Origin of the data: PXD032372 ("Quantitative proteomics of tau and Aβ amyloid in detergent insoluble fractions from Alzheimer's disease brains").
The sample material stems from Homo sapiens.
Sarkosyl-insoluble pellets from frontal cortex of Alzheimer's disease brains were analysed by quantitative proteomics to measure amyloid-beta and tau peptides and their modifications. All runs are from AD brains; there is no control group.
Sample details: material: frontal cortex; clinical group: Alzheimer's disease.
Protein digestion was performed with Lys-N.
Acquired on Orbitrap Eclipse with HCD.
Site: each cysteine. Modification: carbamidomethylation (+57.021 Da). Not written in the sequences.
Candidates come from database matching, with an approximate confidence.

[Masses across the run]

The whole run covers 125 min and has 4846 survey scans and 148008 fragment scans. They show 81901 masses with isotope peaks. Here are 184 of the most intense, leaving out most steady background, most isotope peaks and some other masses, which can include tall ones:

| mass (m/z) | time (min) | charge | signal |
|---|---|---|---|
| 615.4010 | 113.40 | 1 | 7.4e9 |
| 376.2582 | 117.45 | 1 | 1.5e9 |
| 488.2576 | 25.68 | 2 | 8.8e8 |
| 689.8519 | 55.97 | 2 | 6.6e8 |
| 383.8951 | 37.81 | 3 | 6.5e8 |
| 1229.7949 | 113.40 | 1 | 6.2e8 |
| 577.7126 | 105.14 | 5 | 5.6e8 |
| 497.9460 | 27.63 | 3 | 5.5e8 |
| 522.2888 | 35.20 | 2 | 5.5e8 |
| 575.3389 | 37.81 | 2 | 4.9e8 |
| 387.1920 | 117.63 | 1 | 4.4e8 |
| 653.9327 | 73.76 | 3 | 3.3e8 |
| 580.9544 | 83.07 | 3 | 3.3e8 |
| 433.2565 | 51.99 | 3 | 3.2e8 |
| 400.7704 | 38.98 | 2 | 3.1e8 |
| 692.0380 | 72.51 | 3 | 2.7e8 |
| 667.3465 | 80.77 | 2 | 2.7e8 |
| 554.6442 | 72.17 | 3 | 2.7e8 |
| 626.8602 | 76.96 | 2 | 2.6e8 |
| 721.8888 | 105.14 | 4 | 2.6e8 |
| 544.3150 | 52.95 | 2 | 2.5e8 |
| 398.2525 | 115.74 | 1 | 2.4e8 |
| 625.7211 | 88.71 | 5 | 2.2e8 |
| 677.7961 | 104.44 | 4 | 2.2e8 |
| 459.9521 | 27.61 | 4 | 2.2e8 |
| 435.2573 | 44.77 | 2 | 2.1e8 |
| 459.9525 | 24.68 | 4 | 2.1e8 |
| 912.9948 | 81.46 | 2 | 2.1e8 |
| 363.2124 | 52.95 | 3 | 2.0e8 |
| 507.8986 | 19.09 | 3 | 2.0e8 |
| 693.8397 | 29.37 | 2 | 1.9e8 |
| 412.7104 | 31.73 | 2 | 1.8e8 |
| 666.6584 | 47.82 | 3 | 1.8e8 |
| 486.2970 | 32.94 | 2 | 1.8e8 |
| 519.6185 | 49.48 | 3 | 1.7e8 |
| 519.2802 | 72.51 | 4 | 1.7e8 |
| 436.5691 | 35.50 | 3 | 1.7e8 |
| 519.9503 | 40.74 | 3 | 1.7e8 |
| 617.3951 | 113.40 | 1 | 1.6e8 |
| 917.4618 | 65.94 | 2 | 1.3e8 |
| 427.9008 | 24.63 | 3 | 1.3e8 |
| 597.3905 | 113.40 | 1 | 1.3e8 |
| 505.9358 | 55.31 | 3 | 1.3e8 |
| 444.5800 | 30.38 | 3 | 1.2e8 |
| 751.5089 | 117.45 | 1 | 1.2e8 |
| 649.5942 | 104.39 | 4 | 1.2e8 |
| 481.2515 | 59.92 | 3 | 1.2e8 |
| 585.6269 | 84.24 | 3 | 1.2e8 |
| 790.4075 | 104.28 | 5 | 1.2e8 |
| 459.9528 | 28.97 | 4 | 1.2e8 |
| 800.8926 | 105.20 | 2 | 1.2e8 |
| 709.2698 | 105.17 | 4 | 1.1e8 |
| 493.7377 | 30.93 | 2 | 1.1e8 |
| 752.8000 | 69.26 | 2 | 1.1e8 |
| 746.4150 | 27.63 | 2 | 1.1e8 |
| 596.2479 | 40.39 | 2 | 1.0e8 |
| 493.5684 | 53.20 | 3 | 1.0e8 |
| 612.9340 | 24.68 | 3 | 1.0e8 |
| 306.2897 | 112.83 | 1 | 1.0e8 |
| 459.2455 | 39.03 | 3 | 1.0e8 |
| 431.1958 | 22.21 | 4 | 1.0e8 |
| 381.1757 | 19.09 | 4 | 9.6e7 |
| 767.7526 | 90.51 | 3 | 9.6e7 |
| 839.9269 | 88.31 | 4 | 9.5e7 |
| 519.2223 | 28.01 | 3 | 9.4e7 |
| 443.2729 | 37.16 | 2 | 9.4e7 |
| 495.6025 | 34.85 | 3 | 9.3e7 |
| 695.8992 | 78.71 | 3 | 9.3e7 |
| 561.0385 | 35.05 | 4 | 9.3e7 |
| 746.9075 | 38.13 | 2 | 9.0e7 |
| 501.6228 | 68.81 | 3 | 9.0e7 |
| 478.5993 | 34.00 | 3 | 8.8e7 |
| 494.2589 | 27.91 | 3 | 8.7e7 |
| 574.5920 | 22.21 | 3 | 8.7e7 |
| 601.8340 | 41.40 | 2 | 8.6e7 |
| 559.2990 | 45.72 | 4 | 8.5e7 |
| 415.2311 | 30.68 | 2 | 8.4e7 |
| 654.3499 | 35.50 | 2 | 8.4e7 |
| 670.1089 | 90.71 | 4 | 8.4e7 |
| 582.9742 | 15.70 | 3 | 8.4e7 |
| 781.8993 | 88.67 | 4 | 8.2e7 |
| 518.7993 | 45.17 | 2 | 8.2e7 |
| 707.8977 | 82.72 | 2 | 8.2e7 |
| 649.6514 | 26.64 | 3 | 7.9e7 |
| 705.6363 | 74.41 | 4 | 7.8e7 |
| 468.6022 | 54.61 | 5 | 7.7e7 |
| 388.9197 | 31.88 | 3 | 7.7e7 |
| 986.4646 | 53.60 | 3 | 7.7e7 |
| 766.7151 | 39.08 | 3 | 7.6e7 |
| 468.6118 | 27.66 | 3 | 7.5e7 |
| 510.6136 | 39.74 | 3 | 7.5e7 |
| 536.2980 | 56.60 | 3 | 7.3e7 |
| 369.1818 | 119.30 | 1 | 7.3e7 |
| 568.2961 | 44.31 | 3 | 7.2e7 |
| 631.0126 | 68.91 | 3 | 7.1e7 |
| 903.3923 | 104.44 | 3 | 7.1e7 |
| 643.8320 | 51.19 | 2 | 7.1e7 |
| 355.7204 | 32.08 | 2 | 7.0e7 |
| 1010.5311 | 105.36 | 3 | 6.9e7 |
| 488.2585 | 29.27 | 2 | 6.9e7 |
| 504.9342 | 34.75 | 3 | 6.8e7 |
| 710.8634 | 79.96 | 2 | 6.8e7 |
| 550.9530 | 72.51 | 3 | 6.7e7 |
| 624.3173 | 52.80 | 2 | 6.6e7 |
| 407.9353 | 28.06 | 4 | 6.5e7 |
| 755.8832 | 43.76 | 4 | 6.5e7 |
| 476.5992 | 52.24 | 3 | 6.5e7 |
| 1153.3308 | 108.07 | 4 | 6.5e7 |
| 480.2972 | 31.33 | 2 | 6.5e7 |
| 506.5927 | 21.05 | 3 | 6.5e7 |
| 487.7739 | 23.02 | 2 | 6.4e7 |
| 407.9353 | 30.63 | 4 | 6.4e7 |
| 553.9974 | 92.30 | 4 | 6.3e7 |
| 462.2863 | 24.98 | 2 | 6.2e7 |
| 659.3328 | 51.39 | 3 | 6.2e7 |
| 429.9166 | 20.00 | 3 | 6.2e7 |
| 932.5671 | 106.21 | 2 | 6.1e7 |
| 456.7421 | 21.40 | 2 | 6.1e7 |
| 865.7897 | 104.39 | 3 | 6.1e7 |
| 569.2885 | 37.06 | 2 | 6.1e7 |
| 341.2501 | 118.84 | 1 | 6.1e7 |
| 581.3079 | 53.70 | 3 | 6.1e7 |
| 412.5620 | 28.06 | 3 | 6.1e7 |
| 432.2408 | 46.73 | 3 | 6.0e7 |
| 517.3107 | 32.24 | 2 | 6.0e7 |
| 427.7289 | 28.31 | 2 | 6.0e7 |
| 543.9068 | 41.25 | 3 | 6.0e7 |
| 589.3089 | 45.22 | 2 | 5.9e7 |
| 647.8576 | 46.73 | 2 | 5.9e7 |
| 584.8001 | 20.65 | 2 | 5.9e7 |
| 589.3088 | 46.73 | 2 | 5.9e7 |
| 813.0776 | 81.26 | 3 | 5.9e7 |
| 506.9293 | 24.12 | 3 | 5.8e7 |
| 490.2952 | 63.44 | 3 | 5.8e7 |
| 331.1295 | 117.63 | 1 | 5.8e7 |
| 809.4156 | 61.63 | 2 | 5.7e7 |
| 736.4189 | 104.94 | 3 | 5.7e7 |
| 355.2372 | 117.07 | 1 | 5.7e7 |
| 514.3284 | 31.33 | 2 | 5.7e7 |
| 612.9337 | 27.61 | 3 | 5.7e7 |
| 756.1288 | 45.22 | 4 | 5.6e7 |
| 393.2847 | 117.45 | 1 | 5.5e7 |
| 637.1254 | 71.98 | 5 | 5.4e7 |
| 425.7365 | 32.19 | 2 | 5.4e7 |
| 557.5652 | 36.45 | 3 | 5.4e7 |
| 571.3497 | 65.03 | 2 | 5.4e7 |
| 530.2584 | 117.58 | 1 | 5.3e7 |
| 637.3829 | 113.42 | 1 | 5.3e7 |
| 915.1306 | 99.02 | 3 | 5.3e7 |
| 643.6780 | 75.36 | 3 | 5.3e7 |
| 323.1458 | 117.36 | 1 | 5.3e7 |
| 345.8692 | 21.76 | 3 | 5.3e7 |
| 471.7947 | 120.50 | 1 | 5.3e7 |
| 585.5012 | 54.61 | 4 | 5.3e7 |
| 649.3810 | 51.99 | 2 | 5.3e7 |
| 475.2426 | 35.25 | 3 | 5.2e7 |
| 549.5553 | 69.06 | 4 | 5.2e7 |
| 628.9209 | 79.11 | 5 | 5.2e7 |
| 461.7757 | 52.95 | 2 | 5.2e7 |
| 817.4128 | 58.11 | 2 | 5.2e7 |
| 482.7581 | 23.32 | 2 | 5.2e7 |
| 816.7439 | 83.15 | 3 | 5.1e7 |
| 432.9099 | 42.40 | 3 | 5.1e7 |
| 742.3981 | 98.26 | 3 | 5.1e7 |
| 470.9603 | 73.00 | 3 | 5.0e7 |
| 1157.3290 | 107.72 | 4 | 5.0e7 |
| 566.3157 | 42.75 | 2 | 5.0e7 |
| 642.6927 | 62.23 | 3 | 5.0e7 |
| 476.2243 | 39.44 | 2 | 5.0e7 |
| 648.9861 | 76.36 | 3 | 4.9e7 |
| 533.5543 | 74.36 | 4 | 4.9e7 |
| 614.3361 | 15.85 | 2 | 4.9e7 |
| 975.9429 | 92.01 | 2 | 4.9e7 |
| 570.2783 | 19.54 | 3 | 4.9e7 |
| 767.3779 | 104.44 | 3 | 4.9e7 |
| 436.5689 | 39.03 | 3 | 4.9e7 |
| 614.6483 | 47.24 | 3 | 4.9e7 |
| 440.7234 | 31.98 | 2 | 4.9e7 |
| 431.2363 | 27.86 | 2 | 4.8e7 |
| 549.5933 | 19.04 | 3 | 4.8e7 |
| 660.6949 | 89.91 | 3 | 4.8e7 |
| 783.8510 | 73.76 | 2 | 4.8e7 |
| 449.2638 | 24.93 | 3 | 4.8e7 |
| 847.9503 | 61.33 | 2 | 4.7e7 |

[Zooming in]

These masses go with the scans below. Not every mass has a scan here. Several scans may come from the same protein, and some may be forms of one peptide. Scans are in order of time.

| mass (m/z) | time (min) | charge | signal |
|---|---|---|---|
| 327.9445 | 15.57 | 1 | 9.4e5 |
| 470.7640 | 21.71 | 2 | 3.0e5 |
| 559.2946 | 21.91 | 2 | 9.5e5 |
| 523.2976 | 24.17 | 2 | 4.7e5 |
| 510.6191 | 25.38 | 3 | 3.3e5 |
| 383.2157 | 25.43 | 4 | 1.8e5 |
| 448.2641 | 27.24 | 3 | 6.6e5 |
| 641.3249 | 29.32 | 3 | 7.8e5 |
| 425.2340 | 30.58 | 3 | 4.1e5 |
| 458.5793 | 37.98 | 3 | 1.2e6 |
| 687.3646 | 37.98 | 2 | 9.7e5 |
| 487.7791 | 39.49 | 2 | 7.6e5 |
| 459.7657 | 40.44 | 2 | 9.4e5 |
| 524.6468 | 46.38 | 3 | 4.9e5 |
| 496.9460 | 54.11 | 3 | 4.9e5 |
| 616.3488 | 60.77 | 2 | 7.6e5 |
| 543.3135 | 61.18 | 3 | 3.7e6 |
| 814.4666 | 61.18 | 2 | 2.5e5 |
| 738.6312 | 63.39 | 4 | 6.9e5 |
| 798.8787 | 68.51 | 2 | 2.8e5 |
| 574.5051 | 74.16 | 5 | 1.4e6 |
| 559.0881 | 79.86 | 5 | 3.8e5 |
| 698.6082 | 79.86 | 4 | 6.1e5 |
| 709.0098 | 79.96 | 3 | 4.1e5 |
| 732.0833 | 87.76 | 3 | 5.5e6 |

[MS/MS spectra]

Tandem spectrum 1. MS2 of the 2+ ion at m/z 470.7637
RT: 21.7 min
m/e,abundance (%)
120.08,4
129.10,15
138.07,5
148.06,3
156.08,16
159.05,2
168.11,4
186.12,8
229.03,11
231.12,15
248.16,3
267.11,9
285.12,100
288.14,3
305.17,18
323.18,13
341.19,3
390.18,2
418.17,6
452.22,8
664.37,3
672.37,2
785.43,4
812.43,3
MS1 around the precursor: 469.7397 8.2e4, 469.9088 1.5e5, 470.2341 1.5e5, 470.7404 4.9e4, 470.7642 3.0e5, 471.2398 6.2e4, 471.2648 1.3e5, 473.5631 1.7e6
Annotation: 156.08 = y1+, 812.43 = y8+, 186.12 = b2+, 672.37 = b7+, 138.07 = y1-H2O+, 305.17 = y6-H2O++, 168.11 = b2-H2O+
Proposed peptides:
  KGQSSLALH, 98%

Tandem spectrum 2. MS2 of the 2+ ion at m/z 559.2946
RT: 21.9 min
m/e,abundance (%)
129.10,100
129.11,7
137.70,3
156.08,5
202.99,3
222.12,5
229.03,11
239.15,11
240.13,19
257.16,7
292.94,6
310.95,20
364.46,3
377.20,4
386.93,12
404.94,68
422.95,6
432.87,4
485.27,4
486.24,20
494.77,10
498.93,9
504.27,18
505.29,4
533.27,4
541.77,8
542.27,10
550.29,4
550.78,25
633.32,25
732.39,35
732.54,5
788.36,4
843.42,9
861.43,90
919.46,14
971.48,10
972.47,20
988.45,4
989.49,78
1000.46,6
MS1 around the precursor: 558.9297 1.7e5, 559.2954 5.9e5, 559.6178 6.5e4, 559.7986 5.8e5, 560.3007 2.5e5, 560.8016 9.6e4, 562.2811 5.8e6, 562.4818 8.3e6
Annotation: 504.27 = y4+, 633.32 = y5+, 732.39 = y6+, 861.43 = y7+, 989.49 = y8+, 257.16 = b2+, 485.27 = b4+, 843.42 = y7-H2O+, 971.48 = y8-H2O+, 972.47 = y8-NH3+, 486.24 = y8-H2O++, 239.15 = b2-H2O+, 240.13 = b2-NH3+, 550.29 = prec-H2O++, 550.78 = prec-NH3++, 129.11 = imm(R)
Proposed peptides:
  KQEVESLRE, 99%

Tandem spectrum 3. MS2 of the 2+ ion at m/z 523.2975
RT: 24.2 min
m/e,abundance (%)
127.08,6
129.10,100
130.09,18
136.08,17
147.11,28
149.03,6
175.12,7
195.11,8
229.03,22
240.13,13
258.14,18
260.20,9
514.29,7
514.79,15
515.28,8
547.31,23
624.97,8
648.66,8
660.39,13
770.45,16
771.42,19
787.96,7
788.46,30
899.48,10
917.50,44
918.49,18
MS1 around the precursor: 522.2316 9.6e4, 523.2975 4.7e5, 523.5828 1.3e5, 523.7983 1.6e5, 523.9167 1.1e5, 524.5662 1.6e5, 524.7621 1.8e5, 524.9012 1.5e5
Annotation: 147.11 = y1+, 547.31 = y5+, 660.39 = y6+, 788.46 = y7+, 917.50 = y8+, 258.14 = b2+, 770.45 = b7+, 899.48 = b8+, 129.10 = y1-H2O+, 130.09 = y1-NH3+, 771.42 = y7-NH3+, 240.13 = b2-H2O+, 514.29 = prec-H2O++, 514.79 = prec-NH3++
Proposed peptides:
  KEQISLAEK, 99%

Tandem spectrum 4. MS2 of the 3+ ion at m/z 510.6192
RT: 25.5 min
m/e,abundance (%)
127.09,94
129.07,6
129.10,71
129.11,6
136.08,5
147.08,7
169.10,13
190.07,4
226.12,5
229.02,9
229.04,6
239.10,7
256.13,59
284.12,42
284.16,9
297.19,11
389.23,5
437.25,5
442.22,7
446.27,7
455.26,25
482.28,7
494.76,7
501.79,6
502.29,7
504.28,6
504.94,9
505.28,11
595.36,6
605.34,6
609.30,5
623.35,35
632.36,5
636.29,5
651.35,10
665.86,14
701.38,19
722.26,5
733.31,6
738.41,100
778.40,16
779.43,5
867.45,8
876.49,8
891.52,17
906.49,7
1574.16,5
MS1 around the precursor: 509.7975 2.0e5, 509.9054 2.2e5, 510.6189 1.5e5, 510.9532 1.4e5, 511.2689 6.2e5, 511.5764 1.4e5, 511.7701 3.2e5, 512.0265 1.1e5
Annotation: 651.35 = y5+, 779.43 = y6+, 876.49 = y7+, 665.86 = y12++, 701.38 = y13++, 504.94 = prec-NH3+++, 129.11 = imm(R), 505.28 = prec-NH3+++ isotope
Proposed peptides:
  KAGKDGPPKSFREL, 90%

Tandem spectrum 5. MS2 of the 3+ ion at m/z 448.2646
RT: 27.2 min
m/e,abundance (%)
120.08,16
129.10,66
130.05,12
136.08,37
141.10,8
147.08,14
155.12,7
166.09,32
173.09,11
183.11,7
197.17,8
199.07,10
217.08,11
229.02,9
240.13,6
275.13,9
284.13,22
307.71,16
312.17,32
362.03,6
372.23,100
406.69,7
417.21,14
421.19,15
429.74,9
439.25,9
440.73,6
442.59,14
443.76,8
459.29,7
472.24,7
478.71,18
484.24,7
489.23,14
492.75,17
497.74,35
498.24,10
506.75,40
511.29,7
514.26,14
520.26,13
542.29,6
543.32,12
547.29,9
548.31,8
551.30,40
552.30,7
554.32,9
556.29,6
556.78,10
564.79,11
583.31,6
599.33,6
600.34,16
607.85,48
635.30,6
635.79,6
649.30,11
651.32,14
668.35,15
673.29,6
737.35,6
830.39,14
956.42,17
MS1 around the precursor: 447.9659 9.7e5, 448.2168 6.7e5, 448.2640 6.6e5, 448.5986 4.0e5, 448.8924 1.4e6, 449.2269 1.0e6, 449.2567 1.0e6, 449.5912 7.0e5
Annotation: 372.23 = y6++, 429.74 = y7++, 551.30 = y9++, 607.85 = y10++, 600.34 = b5+, 130.05 = y1-H2O+, 599.33 = y10-NH3++, 583.31 = b5-NH3+, 442.59 = prec-NH3+++, 472.24 = int. LKDD
Proposed peptides:
  KLKDDIRGLRE, 90%

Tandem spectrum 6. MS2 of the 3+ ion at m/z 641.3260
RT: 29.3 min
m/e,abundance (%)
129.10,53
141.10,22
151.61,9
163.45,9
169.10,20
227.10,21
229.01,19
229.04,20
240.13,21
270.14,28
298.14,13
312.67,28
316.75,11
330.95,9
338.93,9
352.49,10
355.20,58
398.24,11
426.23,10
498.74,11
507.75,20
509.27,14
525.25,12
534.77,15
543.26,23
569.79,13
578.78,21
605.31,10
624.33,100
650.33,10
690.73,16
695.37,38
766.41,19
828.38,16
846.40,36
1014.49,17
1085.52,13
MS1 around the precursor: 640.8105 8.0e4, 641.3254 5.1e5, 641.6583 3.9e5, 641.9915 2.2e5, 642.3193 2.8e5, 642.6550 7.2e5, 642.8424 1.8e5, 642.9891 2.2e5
Annotation: 270.14 = y3+, 398.24 = y4+, 624.33 = y6+, 312.67 = y6++, 695.37 = y7+, 766.41 = y8+, 846.40 = b9+, 1014.49 = b11+, 507.75 = b11++, 1085.52 = b12+, 543.26 = b12++, 578.78 = b13++, 509.27 = y5-H2O+, 240.13 = b2-NH3+, 828.38 = b9-H2O+, 498.74 = b11-H2O++, 569.79 = b13-H2O++, 141.10 = int. PA-CO, 169.10 = int. PA, 227.10 = int. PE, 298.14 = int. APE, 355.20 = int. PEK
Proposed peptides:
  KQSSGPSSSPAAAAAPEKPGP, 90%

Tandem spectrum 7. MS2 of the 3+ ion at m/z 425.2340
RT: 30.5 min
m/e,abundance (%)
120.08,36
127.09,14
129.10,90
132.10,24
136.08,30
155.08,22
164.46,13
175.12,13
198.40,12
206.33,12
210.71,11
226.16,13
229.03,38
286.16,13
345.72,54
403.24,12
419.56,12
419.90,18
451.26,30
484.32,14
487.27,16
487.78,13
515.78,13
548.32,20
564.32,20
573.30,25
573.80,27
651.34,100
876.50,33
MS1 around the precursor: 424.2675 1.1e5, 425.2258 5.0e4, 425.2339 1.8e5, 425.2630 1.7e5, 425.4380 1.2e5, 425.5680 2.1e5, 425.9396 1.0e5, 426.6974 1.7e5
Relative to scan 4, the neutral mass is about 256.16 Da lighter. The peaks in common include that scan's y5+ and y7+. Moved by the same mass, divided by the ion's charge: that scan's y13++ to 573.30 (y10++ here).
Annotation: 132.10 = y1+, 564.32 = y4+, 651.34 = y5+, 876.50 = y7+, 487.27 = y8++, 515.78 = y9++, 573.30 = y10++, 419.56 = prec-NH3+++, 120.08 = imm(F), 419.90 = prec-NH3+++ isotope
Proposed peptides:
  KDGPPKSFREL, 99%

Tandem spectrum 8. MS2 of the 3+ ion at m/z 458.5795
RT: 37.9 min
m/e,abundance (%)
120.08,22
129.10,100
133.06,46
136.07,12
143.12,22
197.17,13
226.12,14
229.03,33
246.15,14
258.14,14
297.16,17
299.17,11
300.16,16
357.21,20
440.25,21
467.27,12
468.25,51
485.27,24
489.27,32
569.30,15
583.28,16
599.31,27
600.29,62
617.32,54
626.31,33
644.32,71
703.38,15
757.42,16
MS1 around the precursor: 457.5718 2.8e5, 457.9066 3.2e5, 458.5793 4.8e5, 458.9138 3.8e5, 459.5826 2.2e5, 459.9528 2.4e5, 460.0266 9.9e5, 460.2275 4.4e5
Annotation: 133.06 = y1+, 246.15 = y2+, 489.27 = y4+, 617.32 = y5+, 258.14 = b2+, 644.32 = b6+, 757.42 = b7+, 357.21 = y3-NH3+, 599.31 = y5-H2O+, 600.29 = y5-NH3+, 300.16 = y5-H2O++, 440.25 = b4-H2O+, 569.30 = b5-H2O+, 626.31 = b6-H2O+, 299.17 = int. GLQ, 485.27 = int. LQDK
Proposed peptides:
  KETVEGLQDKLN, 99%

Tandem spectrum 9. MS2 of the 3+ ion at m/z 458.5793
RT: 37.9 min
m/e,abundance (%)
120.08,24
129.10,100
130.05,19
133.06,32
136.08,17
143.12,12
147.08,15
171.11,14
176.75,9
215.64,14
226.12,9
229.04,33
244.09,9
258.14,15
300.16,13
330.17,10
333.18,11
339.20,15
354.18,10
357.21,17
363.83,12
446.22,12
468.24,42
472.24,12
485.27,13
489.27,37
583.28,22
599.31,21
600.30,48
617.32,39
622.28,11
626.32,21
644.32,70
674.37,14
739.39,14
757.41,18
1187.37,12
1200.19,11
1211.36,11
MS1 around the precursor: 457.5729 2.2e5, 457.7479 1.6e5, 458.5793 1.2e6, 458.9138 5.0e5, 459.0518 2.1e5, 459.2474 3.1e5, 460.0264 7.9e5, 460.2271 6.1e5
Same precursor as scan 8 and at about the same time. Recurring here: that scan's b2+, b6+, b7+, y1+, y4+ and y5+.
Annotation: 133.06 = y1+, 489.27 = y4+, 617.32 = y5+, 258.14 = b2+, 644.32 = b6+, 757.41 = b7+, 357.21 = y3-NH3+, 472.24 = y4-NH3+, 599.31 = y5-H2O+, 600.30 = y5-NH3+, 300.16 = y5-H2O++, 626.32 = b6-H2O+, 739.39 = b7-H2O+, 143.12 = int. GL-CO, 171.11 = int. GL, 244.09 = int. QD, 330.17 = int. ETV, 485.27 = int. LQDK
Proposed peptides:
  KETVEGLQDKLN, 90%

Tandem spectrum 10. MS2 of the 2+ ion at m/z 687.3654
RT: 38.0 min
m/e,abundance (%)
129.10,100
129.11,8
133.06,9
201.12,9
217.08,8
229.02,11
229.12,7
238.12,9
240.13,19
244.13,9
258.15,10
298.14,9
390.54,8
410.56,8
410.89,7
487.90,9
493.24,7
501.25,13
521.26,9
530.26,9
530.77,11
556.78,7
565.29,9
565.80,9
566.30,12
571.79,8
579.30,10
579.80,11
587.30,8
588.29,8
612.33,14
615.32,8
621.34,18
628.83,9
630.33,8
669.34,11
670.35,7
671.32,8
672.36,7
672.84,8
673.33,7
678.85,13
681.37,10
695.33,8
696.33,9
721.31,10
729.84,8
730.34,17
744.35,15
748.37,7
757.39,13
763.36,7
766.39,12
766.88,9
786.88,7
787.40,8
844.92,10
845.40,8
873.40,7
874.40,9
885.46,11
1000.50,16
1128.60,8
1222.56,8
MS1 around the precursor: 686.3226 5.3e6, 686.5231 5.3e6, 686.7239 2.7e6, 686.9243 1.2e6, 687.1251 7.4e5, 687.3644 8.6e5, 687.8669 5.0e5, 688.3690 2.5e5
Annotation: 133.06 = y1+, 258.15 = b2+, 587.30 = b5+, 885.46 = b8+, 1000.50 = b9+, 1128.60 = b10+, 621.34 = b11++, 229.12 = y2-NH3+, 240.13 = b2-H2O+, 612.33 = b11-H2O++, 678.85 = prec-NH3++
Proposed peptides:
  KETVEGLQDKLN, 99%

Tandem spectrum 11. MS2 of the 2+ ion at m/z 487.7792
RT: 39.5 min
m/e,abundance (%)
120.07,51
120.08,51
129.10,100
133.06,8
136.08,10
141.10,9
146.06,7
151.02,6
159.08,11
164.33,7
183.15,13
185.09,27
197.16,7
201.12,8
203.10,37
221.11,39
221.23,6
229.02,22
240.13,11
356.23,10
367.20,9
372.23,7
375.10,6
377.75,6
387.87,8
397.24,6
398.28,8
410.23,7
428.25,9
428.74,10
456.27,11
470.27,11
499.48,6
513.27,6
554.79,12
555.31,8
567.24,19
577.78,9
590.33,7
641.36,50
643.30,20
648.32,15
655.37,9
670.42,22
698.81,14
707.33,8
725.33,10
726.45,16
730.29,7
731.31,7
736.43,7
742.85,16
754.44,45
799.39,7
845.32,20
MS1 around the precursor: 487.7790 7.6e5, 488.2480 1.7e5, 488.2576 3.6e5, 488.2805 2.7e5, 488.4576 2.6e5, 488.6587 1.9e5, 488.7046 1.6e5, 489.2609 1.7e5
Annotation: 120.07 = y1+, 221.11 = y2+, 398.28 = b4+, 641.36 = b7+, 754.44 = b8+, 428.25 = b9++, 203.10 = y2-H2O+, 736.43 = b8-H2O+, 726.45 = a8+
Proposed peptides:
  KAVVDAGITT, 90%

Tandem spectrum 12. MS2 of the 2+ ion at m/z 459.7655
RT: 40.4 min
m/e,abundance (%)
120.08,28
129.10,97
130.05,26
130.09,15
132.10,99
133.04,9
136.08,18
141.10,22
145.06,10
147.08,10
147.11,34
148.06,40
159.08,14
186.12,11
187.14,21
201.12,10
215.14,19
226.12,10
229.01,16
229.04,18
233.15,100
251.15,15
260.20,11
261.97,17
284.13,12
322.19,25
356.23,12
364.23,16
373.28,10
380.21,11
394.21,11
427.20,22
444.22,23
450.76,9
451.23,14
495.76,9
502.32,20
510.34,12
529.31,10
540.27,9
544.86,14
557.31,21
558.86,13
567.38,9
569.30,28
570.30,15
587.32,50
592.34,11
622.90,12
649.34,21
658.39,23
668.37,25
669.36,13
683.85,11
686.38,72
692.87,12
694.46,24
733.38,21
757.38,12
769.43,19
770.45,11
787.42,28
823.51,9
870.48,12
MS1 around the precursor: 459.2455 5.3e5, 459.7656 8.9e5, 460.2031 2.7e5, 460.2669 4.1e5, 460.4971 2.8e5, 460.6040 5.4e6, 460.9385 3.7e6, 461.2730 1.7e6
Annotation: 132.10 = y1+, 233.15 = y2+, 356.23 = b3+, 587.32 = b6+, 686.38 = b7+, 787.42 = b8+, 394.21 = b8++, 215.14 = y2-H2O+, 658.39 = y7-H2O+, 226.12 = b2-NH3+, 569.30 = b6-H2O+, 570.30 = b6-NH3+, 668.37 = b7-H2O+, 669.36 = b7-NH3+, 769.43 = b8-H2O+, 450.76 = prec-H2O++
Proposed peptides:
  KNISGSVTL, 99%
Looks chimeric with: KGSGNLEAIHIIK (3+), giving 147.11 = y1+, 186.12 = b2+, 260.20 = y2+, 373.28 = y3+, 510.34 = y4+, 694.46 = y6+, 757.38 = b8+

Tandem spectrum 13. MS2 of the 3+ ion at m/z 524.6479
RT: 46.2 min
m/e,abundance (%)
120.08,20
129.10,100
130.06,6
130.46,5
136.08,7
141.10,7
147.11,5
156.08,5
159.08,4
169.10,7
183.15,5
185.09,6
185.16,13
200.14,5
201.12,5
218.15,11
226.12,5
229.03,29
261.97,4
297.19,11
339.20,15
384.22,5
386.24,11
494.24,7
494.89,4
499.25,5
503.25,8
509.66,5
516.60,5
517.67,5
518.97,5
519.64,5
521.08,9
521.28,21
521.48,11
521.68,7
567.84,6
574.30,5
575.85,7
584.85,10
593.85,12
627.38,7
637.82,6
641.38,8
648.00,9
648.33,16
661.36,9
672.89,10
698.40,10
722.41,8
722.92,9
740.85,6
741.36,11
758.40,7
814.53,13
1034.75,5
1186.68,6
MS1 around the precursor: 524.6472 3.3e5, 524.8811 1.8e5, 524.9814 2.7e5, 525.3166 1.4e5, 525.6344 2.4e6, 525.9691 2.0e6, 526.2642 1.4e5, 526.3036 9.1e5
Annotation: 218.15 = y2+, 386.24 = y4+, 661.36 = y7+, 758.40 = y8+, 672.89 = y13++, 722.41 = y14++, 814.53 = b7+, 1186.68 = b11+, 593.85 = b11++, 200.14 = y2-H2O+, 201.12 = y2-NH3+, 584.85 = b11-H2O++, 518.97 = prec-NH3+++, 297.19 = int. PAK, 384.22 = int. SPAK, 120.08 = imm(F), 722.92 = y14++ isotope
Proposed peptides:
  KVIRIGFPSTSPAKA, 90%

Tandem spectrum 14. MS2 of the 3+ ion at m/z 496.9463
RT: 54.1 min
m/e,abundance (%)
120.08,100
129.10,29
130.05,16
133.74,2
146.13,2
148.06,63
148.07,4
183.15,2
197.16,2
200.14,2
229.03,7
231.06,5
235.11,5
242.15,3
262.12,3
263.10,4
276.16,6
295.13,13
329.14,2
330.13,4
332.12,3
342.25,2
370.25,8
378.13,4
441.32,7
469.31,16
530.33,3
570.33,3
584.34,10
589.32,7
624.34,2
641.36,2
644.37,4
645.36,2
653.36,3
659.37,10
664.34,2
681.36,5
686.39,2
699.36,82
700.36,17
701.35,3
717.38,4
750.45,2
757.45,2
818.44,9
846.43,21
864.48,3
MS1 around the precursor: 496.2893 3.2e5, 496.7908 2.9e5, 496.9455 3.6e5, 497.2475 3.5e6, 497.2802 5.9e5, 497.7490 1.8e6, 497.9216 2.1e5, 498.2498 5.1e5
Annotation: 148.06 = y1+, 276.16 = y2+, 589.32 = y5+, 717.38 = y6+, 624.34 = y12++, 659.37 = b7+, 130.05 = y1-H2O+, 699.36 = y6-H2O+, 700.36 = y6-NH3+, 570.33 = b6-H2O+, 641.36 = b7-H2O+, 242.15 = int. LQ, 329.14 = int. QEA
Proposed peptides:
  KISGTTALQEALKE, 90%

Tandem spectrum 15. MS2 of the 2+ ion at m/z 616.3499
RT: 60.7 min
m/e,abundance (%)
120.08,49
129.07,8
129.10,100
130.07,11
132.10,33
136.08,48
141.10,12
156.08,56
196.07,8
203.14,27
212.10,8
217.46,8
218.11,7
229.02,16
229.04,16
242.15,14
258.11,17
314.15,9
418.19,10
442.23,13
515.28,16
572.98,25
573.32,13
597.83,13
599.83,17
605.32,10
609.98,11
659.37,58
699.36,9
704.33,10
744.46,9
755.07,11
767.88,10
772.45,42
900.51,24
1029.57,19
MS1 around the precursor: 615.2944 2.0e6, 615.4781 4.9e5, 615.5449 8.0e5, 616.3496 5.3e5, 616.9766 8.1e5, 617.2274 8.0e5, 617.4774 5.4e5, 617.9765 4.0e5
Annotation: 132.10 = y1+, 203.14 = y2+, 573.32 = y5+, 659.37 = b7+, 772.45 = b8+, 900.51 = b9+, 1029.57 = b10+, 515.28 = b10++, 442.23 = y4-H2O+, 744.46 = a8+
Proposed peptides:
  KISGTTALQEAL, 90%

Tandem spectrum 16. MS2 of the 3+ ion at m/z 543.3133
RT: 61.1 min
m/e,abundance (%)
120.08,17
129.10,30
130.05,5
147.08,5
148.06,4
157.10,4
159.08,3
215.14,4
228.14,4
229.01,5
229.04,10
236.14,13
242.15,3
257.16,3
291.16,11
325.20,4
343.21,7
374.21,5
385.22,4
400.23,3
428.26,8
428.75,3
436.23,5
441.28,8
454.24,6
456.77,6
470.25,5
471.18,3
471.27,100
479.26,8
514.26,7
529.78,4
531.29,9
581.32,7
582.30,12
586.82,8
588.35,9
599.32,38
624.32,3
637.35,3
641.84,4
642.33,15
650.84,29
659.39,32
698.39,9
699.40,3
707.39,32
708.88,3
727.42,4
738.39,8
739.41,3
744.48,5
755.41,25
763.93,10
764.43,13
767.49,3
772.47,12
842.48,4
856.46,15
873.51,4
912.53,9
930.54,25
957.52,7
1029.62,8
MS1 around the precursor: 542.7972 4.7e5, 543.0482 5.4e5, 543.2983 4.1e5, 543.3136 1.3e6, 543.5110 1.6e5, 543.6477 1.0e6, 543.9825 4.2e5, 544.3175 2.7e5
Annotation: 147.08 = y1+, 374.21 = y3+, 471.27 = y4+, 236.14 = y4++, 599.32 = y5+, 698.39 = y6+, 755.41 = y7+, 856.46 = y8+, 441.28 = b4+, 588.35 = b5+, 659.39 = b6+, 772.47 = b7+, 873.51 = b8+, 930.54 = b9+, 130.05 = y1-NH3+, 454.24 = y4-NH3+, 582.30 = y5-NH3+, 738.39 = y7-NH3+, 428.26 = b8-H2O++, 428.75 = b8-NH3++, 912.53 = b9-H2O+, 456.77 = b9-H2O++, 744.48 = a7+, 129.10 = int. GV-CO, 157.10 = int. GV, 159.08 = int. TG, 215.14 = int. LT, 228.14 = int. VQ, 242.15 = int. QL, 325.20 = int. PAR, 120.08 = imm(F)
Proposed peptides:
  KAQLFALTGVQPARQ, 99%

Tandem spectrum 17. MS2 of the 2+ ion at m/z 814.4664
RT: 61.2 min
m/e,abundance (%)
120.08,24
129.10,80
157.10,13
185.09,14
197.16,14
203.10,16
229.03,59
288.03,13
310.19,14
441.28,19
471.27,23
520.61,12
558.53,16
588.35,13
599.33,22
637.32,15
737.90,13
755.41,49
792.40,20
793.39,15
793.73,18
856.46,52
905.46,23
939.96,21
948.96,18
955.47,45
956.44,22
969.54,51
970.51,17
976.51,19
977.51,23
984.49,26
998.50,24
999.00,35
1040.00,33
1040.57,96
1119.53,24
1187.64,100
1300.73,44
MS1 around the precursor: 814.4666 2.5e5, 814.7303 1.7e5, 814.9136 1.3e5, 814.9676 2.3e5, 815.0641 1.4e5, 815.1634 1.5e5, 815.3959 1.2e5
Same neutral mass as scan 16, in a different charge state and at about the same time. Recurring here: scan 16's b4+, b5+, y4+, y5+, y7+ and y8+.
Annotation: 471.27 = y4+, 599.33 = y5+, 755.41 = y7+, 856.46 = y8+, 969.54 = y9+, 1040.57 = y10+, 1187.64 = y11+, 1300.73 = y12+, 441.28 = b4+, 588.35 = b5+, 310.19 = b3-H2O+, 129.10 = int. GV-CO, 157.10 = int. GV, 120.08 = imm(F)
Proposed peptides:
  KAQLFALTGVQPARQ, 99%

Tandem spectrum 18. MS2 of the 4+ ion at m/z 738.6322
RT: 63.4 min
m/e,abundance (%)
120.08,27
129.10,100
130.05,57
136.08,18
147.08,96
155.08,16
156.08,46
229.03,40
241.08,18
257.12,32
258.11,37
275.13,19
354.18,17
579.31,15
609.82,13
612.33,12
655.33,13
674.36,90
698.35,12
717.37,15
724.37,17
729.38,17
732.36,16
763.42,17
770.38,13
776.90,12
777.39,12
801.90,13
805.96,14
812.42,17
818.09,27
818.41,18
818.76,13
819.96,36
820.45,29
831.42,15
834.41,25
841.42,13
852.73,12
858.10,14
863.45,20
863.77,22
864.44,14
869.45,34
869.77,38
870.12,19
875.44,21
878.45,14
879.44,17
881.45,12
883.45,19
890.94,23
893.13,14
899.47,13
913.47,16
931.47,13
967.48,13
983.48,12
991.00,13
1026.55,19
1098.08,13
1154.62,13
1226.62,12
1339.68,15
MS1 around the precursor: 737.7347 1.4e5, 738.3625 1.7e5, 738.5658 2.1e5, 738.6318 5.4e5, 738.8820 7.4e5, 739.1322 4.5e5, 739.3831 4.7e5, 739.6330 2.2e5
Annotation: 147.08 = y1+, 275.13 = y2+, 967.48 = b9+, 612.33 = b11++, 776.90 = b14++, 834.41 = b15++, 890.94 = b16++, 1154.62 = b21++, 1226.62 = b23++, 818.09 = b23+++, 869.45 = b25+++, 893.13 = b26+++, 130.05 = y1-NH3+, 257.12 = y2-H2O+, 258.11 = y2-NH3+, 812.42 = b8-H2O+, 354.18 = int. PGAQ, 777.39 = b14++ isotope
Proposed peptides:
  KLDSLASDHQKSLEDLKATLNSGPGAQQ, 90%

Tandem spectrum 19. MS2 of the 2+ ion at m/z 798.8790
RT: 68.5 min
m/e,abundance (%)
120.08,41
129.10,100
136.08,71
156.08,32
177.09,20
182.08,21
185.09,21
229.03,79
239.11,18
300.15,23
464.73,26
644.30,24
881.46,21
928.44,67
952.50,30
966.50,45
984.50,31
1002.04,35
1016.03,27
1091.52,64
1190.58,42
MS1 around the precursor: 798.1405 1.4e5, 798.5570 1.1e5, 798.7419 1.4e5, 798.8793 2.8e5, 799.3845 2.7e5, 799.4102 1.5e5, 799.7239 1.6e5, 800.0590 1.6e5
Annotation: 177.09 = y2+, 644.30 = b5+, 928.44 = b8+, 464.73 = b8++, 1091.52 = b9+, 1190.58 = b10+, 136.08 = imm(Y)
Proposed peptides:
  KAEEWGVQYVETSA, 90%

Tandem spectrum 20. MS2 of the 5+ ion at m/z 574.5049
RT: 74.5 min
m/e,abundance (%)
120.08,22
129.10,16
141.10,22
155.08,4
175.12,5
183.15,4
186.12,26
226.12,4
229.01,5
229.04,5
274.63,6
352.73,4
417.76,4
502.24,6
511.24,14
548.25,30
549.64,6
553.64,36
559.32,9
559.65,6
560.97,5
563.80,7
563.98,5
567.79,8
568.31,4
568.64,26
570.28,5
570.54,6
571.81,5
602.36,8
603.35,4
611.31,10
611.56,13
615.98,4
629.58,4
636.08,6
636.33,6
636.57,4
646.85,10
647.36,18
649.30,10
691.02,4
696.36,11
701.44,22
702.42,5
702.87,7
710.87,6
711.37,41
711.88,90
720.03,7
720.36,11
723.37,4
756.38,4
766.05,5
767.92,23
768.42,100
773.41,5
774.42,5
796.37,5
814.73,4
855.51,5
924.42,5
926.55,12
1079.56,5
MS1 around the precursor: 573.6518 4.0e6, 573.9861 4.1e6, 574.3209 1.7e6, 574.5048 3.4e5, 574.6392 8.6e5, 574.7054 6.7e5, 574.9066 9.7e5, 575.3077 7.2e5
Annotation: 855.51 = b8+, 773.41 = b14++, 696.36 = b19+++, 1079.56 = b20++, 720.03 = b20+++, 814.73 = b22+++, 141.10 = b3-H2O++, 120.08 = imm(F), 720.36 = b20+++ isotope
Proposed peptides:
  KAVESLRAISHEHSPSDLEAHFVPLV, 60%

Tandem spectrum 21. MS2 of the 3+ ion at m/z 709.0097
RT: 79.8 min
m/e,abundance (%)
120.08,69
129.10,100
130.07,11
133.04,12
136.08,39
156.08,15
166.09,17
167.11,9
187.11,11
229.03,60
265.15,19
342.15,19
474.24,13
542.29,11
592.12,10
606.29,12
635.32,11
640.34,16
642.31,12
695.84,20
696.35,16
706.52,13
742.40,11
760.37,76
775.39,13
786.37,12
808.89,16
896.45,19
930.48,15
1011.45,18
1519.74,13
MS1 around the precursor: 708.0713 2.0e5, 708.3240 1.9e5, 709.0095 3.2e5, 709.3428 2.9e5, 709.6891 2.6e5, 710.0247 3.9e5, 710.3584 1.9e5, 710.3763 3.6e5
Annotation: 166.09 = y1+, 265.15 = y2+, 606.29 = y5+, 474.24 = b8++, 695.84 = b12++, 1519.74 = b13+, 760.37 = b13++, 808.89 = b14++, 542.29 = y5-CH4SO+, 786.37 = y7-CH4SO+, 342.15 = int. PPM[Oxidation], 120.08 = imm(F)
Proposed peptides:
  KEKFEGVELNTDEPPM[Oxidation]VF, 90%

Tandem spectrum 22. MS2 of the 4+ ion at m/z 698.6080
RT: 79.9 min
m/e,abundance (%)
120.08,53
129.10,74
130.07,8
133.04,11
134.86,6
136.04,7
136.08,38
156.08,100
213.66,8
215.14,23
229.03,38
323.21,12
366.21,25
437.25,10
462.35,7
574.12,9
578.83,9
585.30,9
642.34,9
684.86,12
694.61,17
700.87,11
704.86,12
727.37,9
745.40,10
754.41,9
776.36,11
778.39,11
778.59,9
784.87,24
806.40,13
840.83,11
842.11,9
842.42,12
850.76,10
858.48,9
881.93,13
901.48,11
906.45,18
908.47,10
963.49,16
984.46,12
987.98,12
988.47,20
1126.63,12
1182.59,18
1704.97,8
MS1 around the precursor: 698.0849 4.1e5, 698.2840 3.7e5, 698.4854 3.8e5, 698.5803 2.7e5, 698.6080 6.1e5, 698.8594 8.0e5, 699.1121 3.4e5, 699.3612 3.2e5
Annotation: 156.08 = y1+, 366.21 = y3+, 437.25 = y4+, 754.41 = y7+, 901.48 = y8+, 1126.63 = y10+, 585.30 = b6+, 704.86 = b13++, 784.87 = b14++, 881.93 = b16++, 776.36 = b14-NH3++, 323.21 = int. PPK, 120.08 = imm(F), 133.04 = imm(C(cam)), 136.08 = imm(Y)
Proposed peptides:
  KNDGAVAGTRYFQCPPKFGLFAPIH, 90%

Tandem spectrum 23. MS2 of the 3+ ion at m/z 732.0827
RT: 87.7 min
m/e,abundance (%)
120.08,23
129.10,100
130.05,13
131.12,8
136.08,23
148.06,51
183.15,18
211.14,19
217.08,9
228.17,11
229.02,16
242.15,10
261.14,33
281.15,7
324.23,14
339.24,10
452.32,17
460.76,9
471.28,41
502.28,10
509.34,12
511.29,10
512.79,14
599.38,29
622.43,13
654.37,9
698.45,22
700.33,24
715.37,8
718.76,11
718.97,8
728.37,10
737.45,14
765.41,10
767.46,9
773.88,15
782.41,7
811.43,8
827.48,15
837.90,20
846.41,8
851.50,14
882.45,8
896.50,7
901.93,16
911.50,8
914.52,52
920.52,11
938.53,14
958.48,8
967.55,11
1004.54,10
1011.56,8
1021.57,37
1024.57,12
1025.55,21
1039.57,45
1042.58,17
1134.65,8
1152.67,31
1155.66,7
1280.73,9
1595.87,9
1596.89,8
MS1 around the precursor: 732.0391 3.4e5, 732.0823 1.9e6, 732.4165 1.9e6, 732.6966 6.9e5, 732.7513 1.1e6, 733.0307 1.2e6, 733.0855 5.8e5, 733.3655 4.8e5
Annotation: 148.06 = y1+, 261.14 = y2+, 471.28 = y4+, 599.38 = y5+, 698.45 = y6+, 827.48 = y7+, 914.52 = y8+, 1042.58 = y9+, 1155.66 = y10+, 509.34 = b5+, 622.43 = b6+, 737.45 = b7+, 851.50 = b8+, 938.53 = b9+, 1039.57 = b10+, 1152.67 = b11+, 1280.73 = b12+, 1595.87 = b15+, 967.55 = b18++, 130.05 = y1-H2O+, 896.50 = y8-H2O+, 1024.57 = y9-H2O+, 1025.55 = y9-NH3+, 512.79 = y9-H2O++, 920.52 = b9-H2O+, 460.76 = b9-H2O++, 1021.57 = b10-H2O+, 511.29 = b10-H2O++, 1134.65 = b11-H2O+, 183.15 = int. PI-CO, 211.14 = int. PI, 217.08 = int. SE, 228.17 = int. VK, 242.15 = int. LQ, 324.23 = int. PIL, 339.24 = int. KPI, 452.32 = int. KPIL
Proposed peptides:
  KIGPILDNSTLQSEVKPILE, 99%

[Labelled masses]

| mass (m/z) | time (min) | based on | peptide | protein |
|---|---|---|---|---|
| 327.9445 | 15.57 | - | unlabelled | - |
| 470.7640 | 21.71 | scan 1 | KGQSSLALH | RALB |
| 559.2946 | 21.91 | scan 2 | KQEVESLRE | CLIP2 |
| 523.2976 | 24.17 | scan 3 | KEQISLAEK | CLIP2 |
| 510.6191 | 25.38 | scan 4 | KAGKDGPPKSFREL | UBE2O |
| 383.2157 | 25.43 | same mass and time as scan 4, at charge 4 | KAGKDGPPKSFREL | UBE2O |
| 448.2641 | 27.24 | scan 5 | KLKDDIRGLRE | CLIP2 |
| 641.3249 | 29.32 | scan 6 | KQSSGPSSSPAAAAAPEKPGP | CLIP2 |
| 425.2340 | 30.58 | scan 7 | KDGPPKSFREL | UBE2O |
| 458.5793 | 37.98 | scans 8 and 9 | KETVEGLQDKLN | CLIP2 |
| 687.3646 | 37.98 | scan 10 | KETVEGLQDKLN | CLIP2 |
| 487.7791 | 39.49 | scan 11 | KAVVDAGITT | PALS2 |
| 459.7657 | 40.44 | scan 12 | KNISGSVTL | PALS2 |
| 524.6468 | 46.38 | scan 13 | KVIRIGFPSTSPAKA | CLIP2 |
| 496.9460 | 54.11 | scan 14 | KISGTTALQEALKE | CLIP2 (or a close relative) |
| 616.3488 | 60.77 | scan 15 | KISGTTALQEAL | CLIP2 (or a close relative) |
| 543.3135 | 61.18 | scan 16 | KAQLFALTGVQPARQ | USP14 |
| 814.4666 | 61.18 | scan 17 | KAQLFALTGVQPARQ | USP14 |
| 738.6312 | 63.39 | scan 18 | KLDSLASDHQKSLEDLKATLNSGPGAQQ | CLIP2 |
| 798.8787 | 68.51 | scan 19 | KAEEWGVQYVETSA | RALB |
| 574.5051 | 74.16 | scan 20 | KAVESLRAISHEHSPSDLEAHFVPLV (uncertain) | PPP2R1A, if the peptide is right |
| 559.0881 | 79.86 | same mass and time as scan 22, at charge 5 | KNDGAVAGTRYFQCPPKFGLFAPIH | CLIP2 |
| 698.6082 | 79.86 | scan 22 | KNDGAVAGTRYFQCPPKFGLFAPIH | CLIP2 |
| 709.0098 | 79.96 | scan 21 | KEKFEGVELNTDEPPM[Oxidation]VF | USP14 |
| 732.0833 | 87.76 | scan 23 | KIGPILDNSTLQSEVKPILE | PPP2R1A |

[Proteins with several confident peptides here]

- Scans 1 and 19: 2 peptides of Ras-related protein Ral-B (RALB, P11234). These scans cover residues 7-15 and 146-159 of its 206 residues.
- Scans 2, 3, 5, 6, 8, 9, 10, 13, 14, 15, 18 and 22: 10 peptides of CAP-Gly domain-containing linker protein 2 (CLIP2, Q9UDT6). These scans cover residues 46-66, 259-298, 350-363, 616-643, 753-761, 777-785, 822-833 and 945-955 of its 1046 residues. 2 of the peptides could also come from a close relative.
- Scans 4 and 7: 2 peptides of (E3-independent) E2 ubiquitin-conjugating enzyme (UBE2O, Q9C0C9). These scans cover residues 801-814 of its 1292 residues.
- Scans 11 and 12: 2 peptides of Protein PALS2 (PALS2, Q9NZW5). These scans cover residues 195-203 and 469-478 of its 540 residues.
- Scans 16, 17 and 21: 2 peptides of Ubiquitin carboxyl-terminal hydrolase 14 (USP14, P54578). These scans cover residues 12-44 of its 494 residues.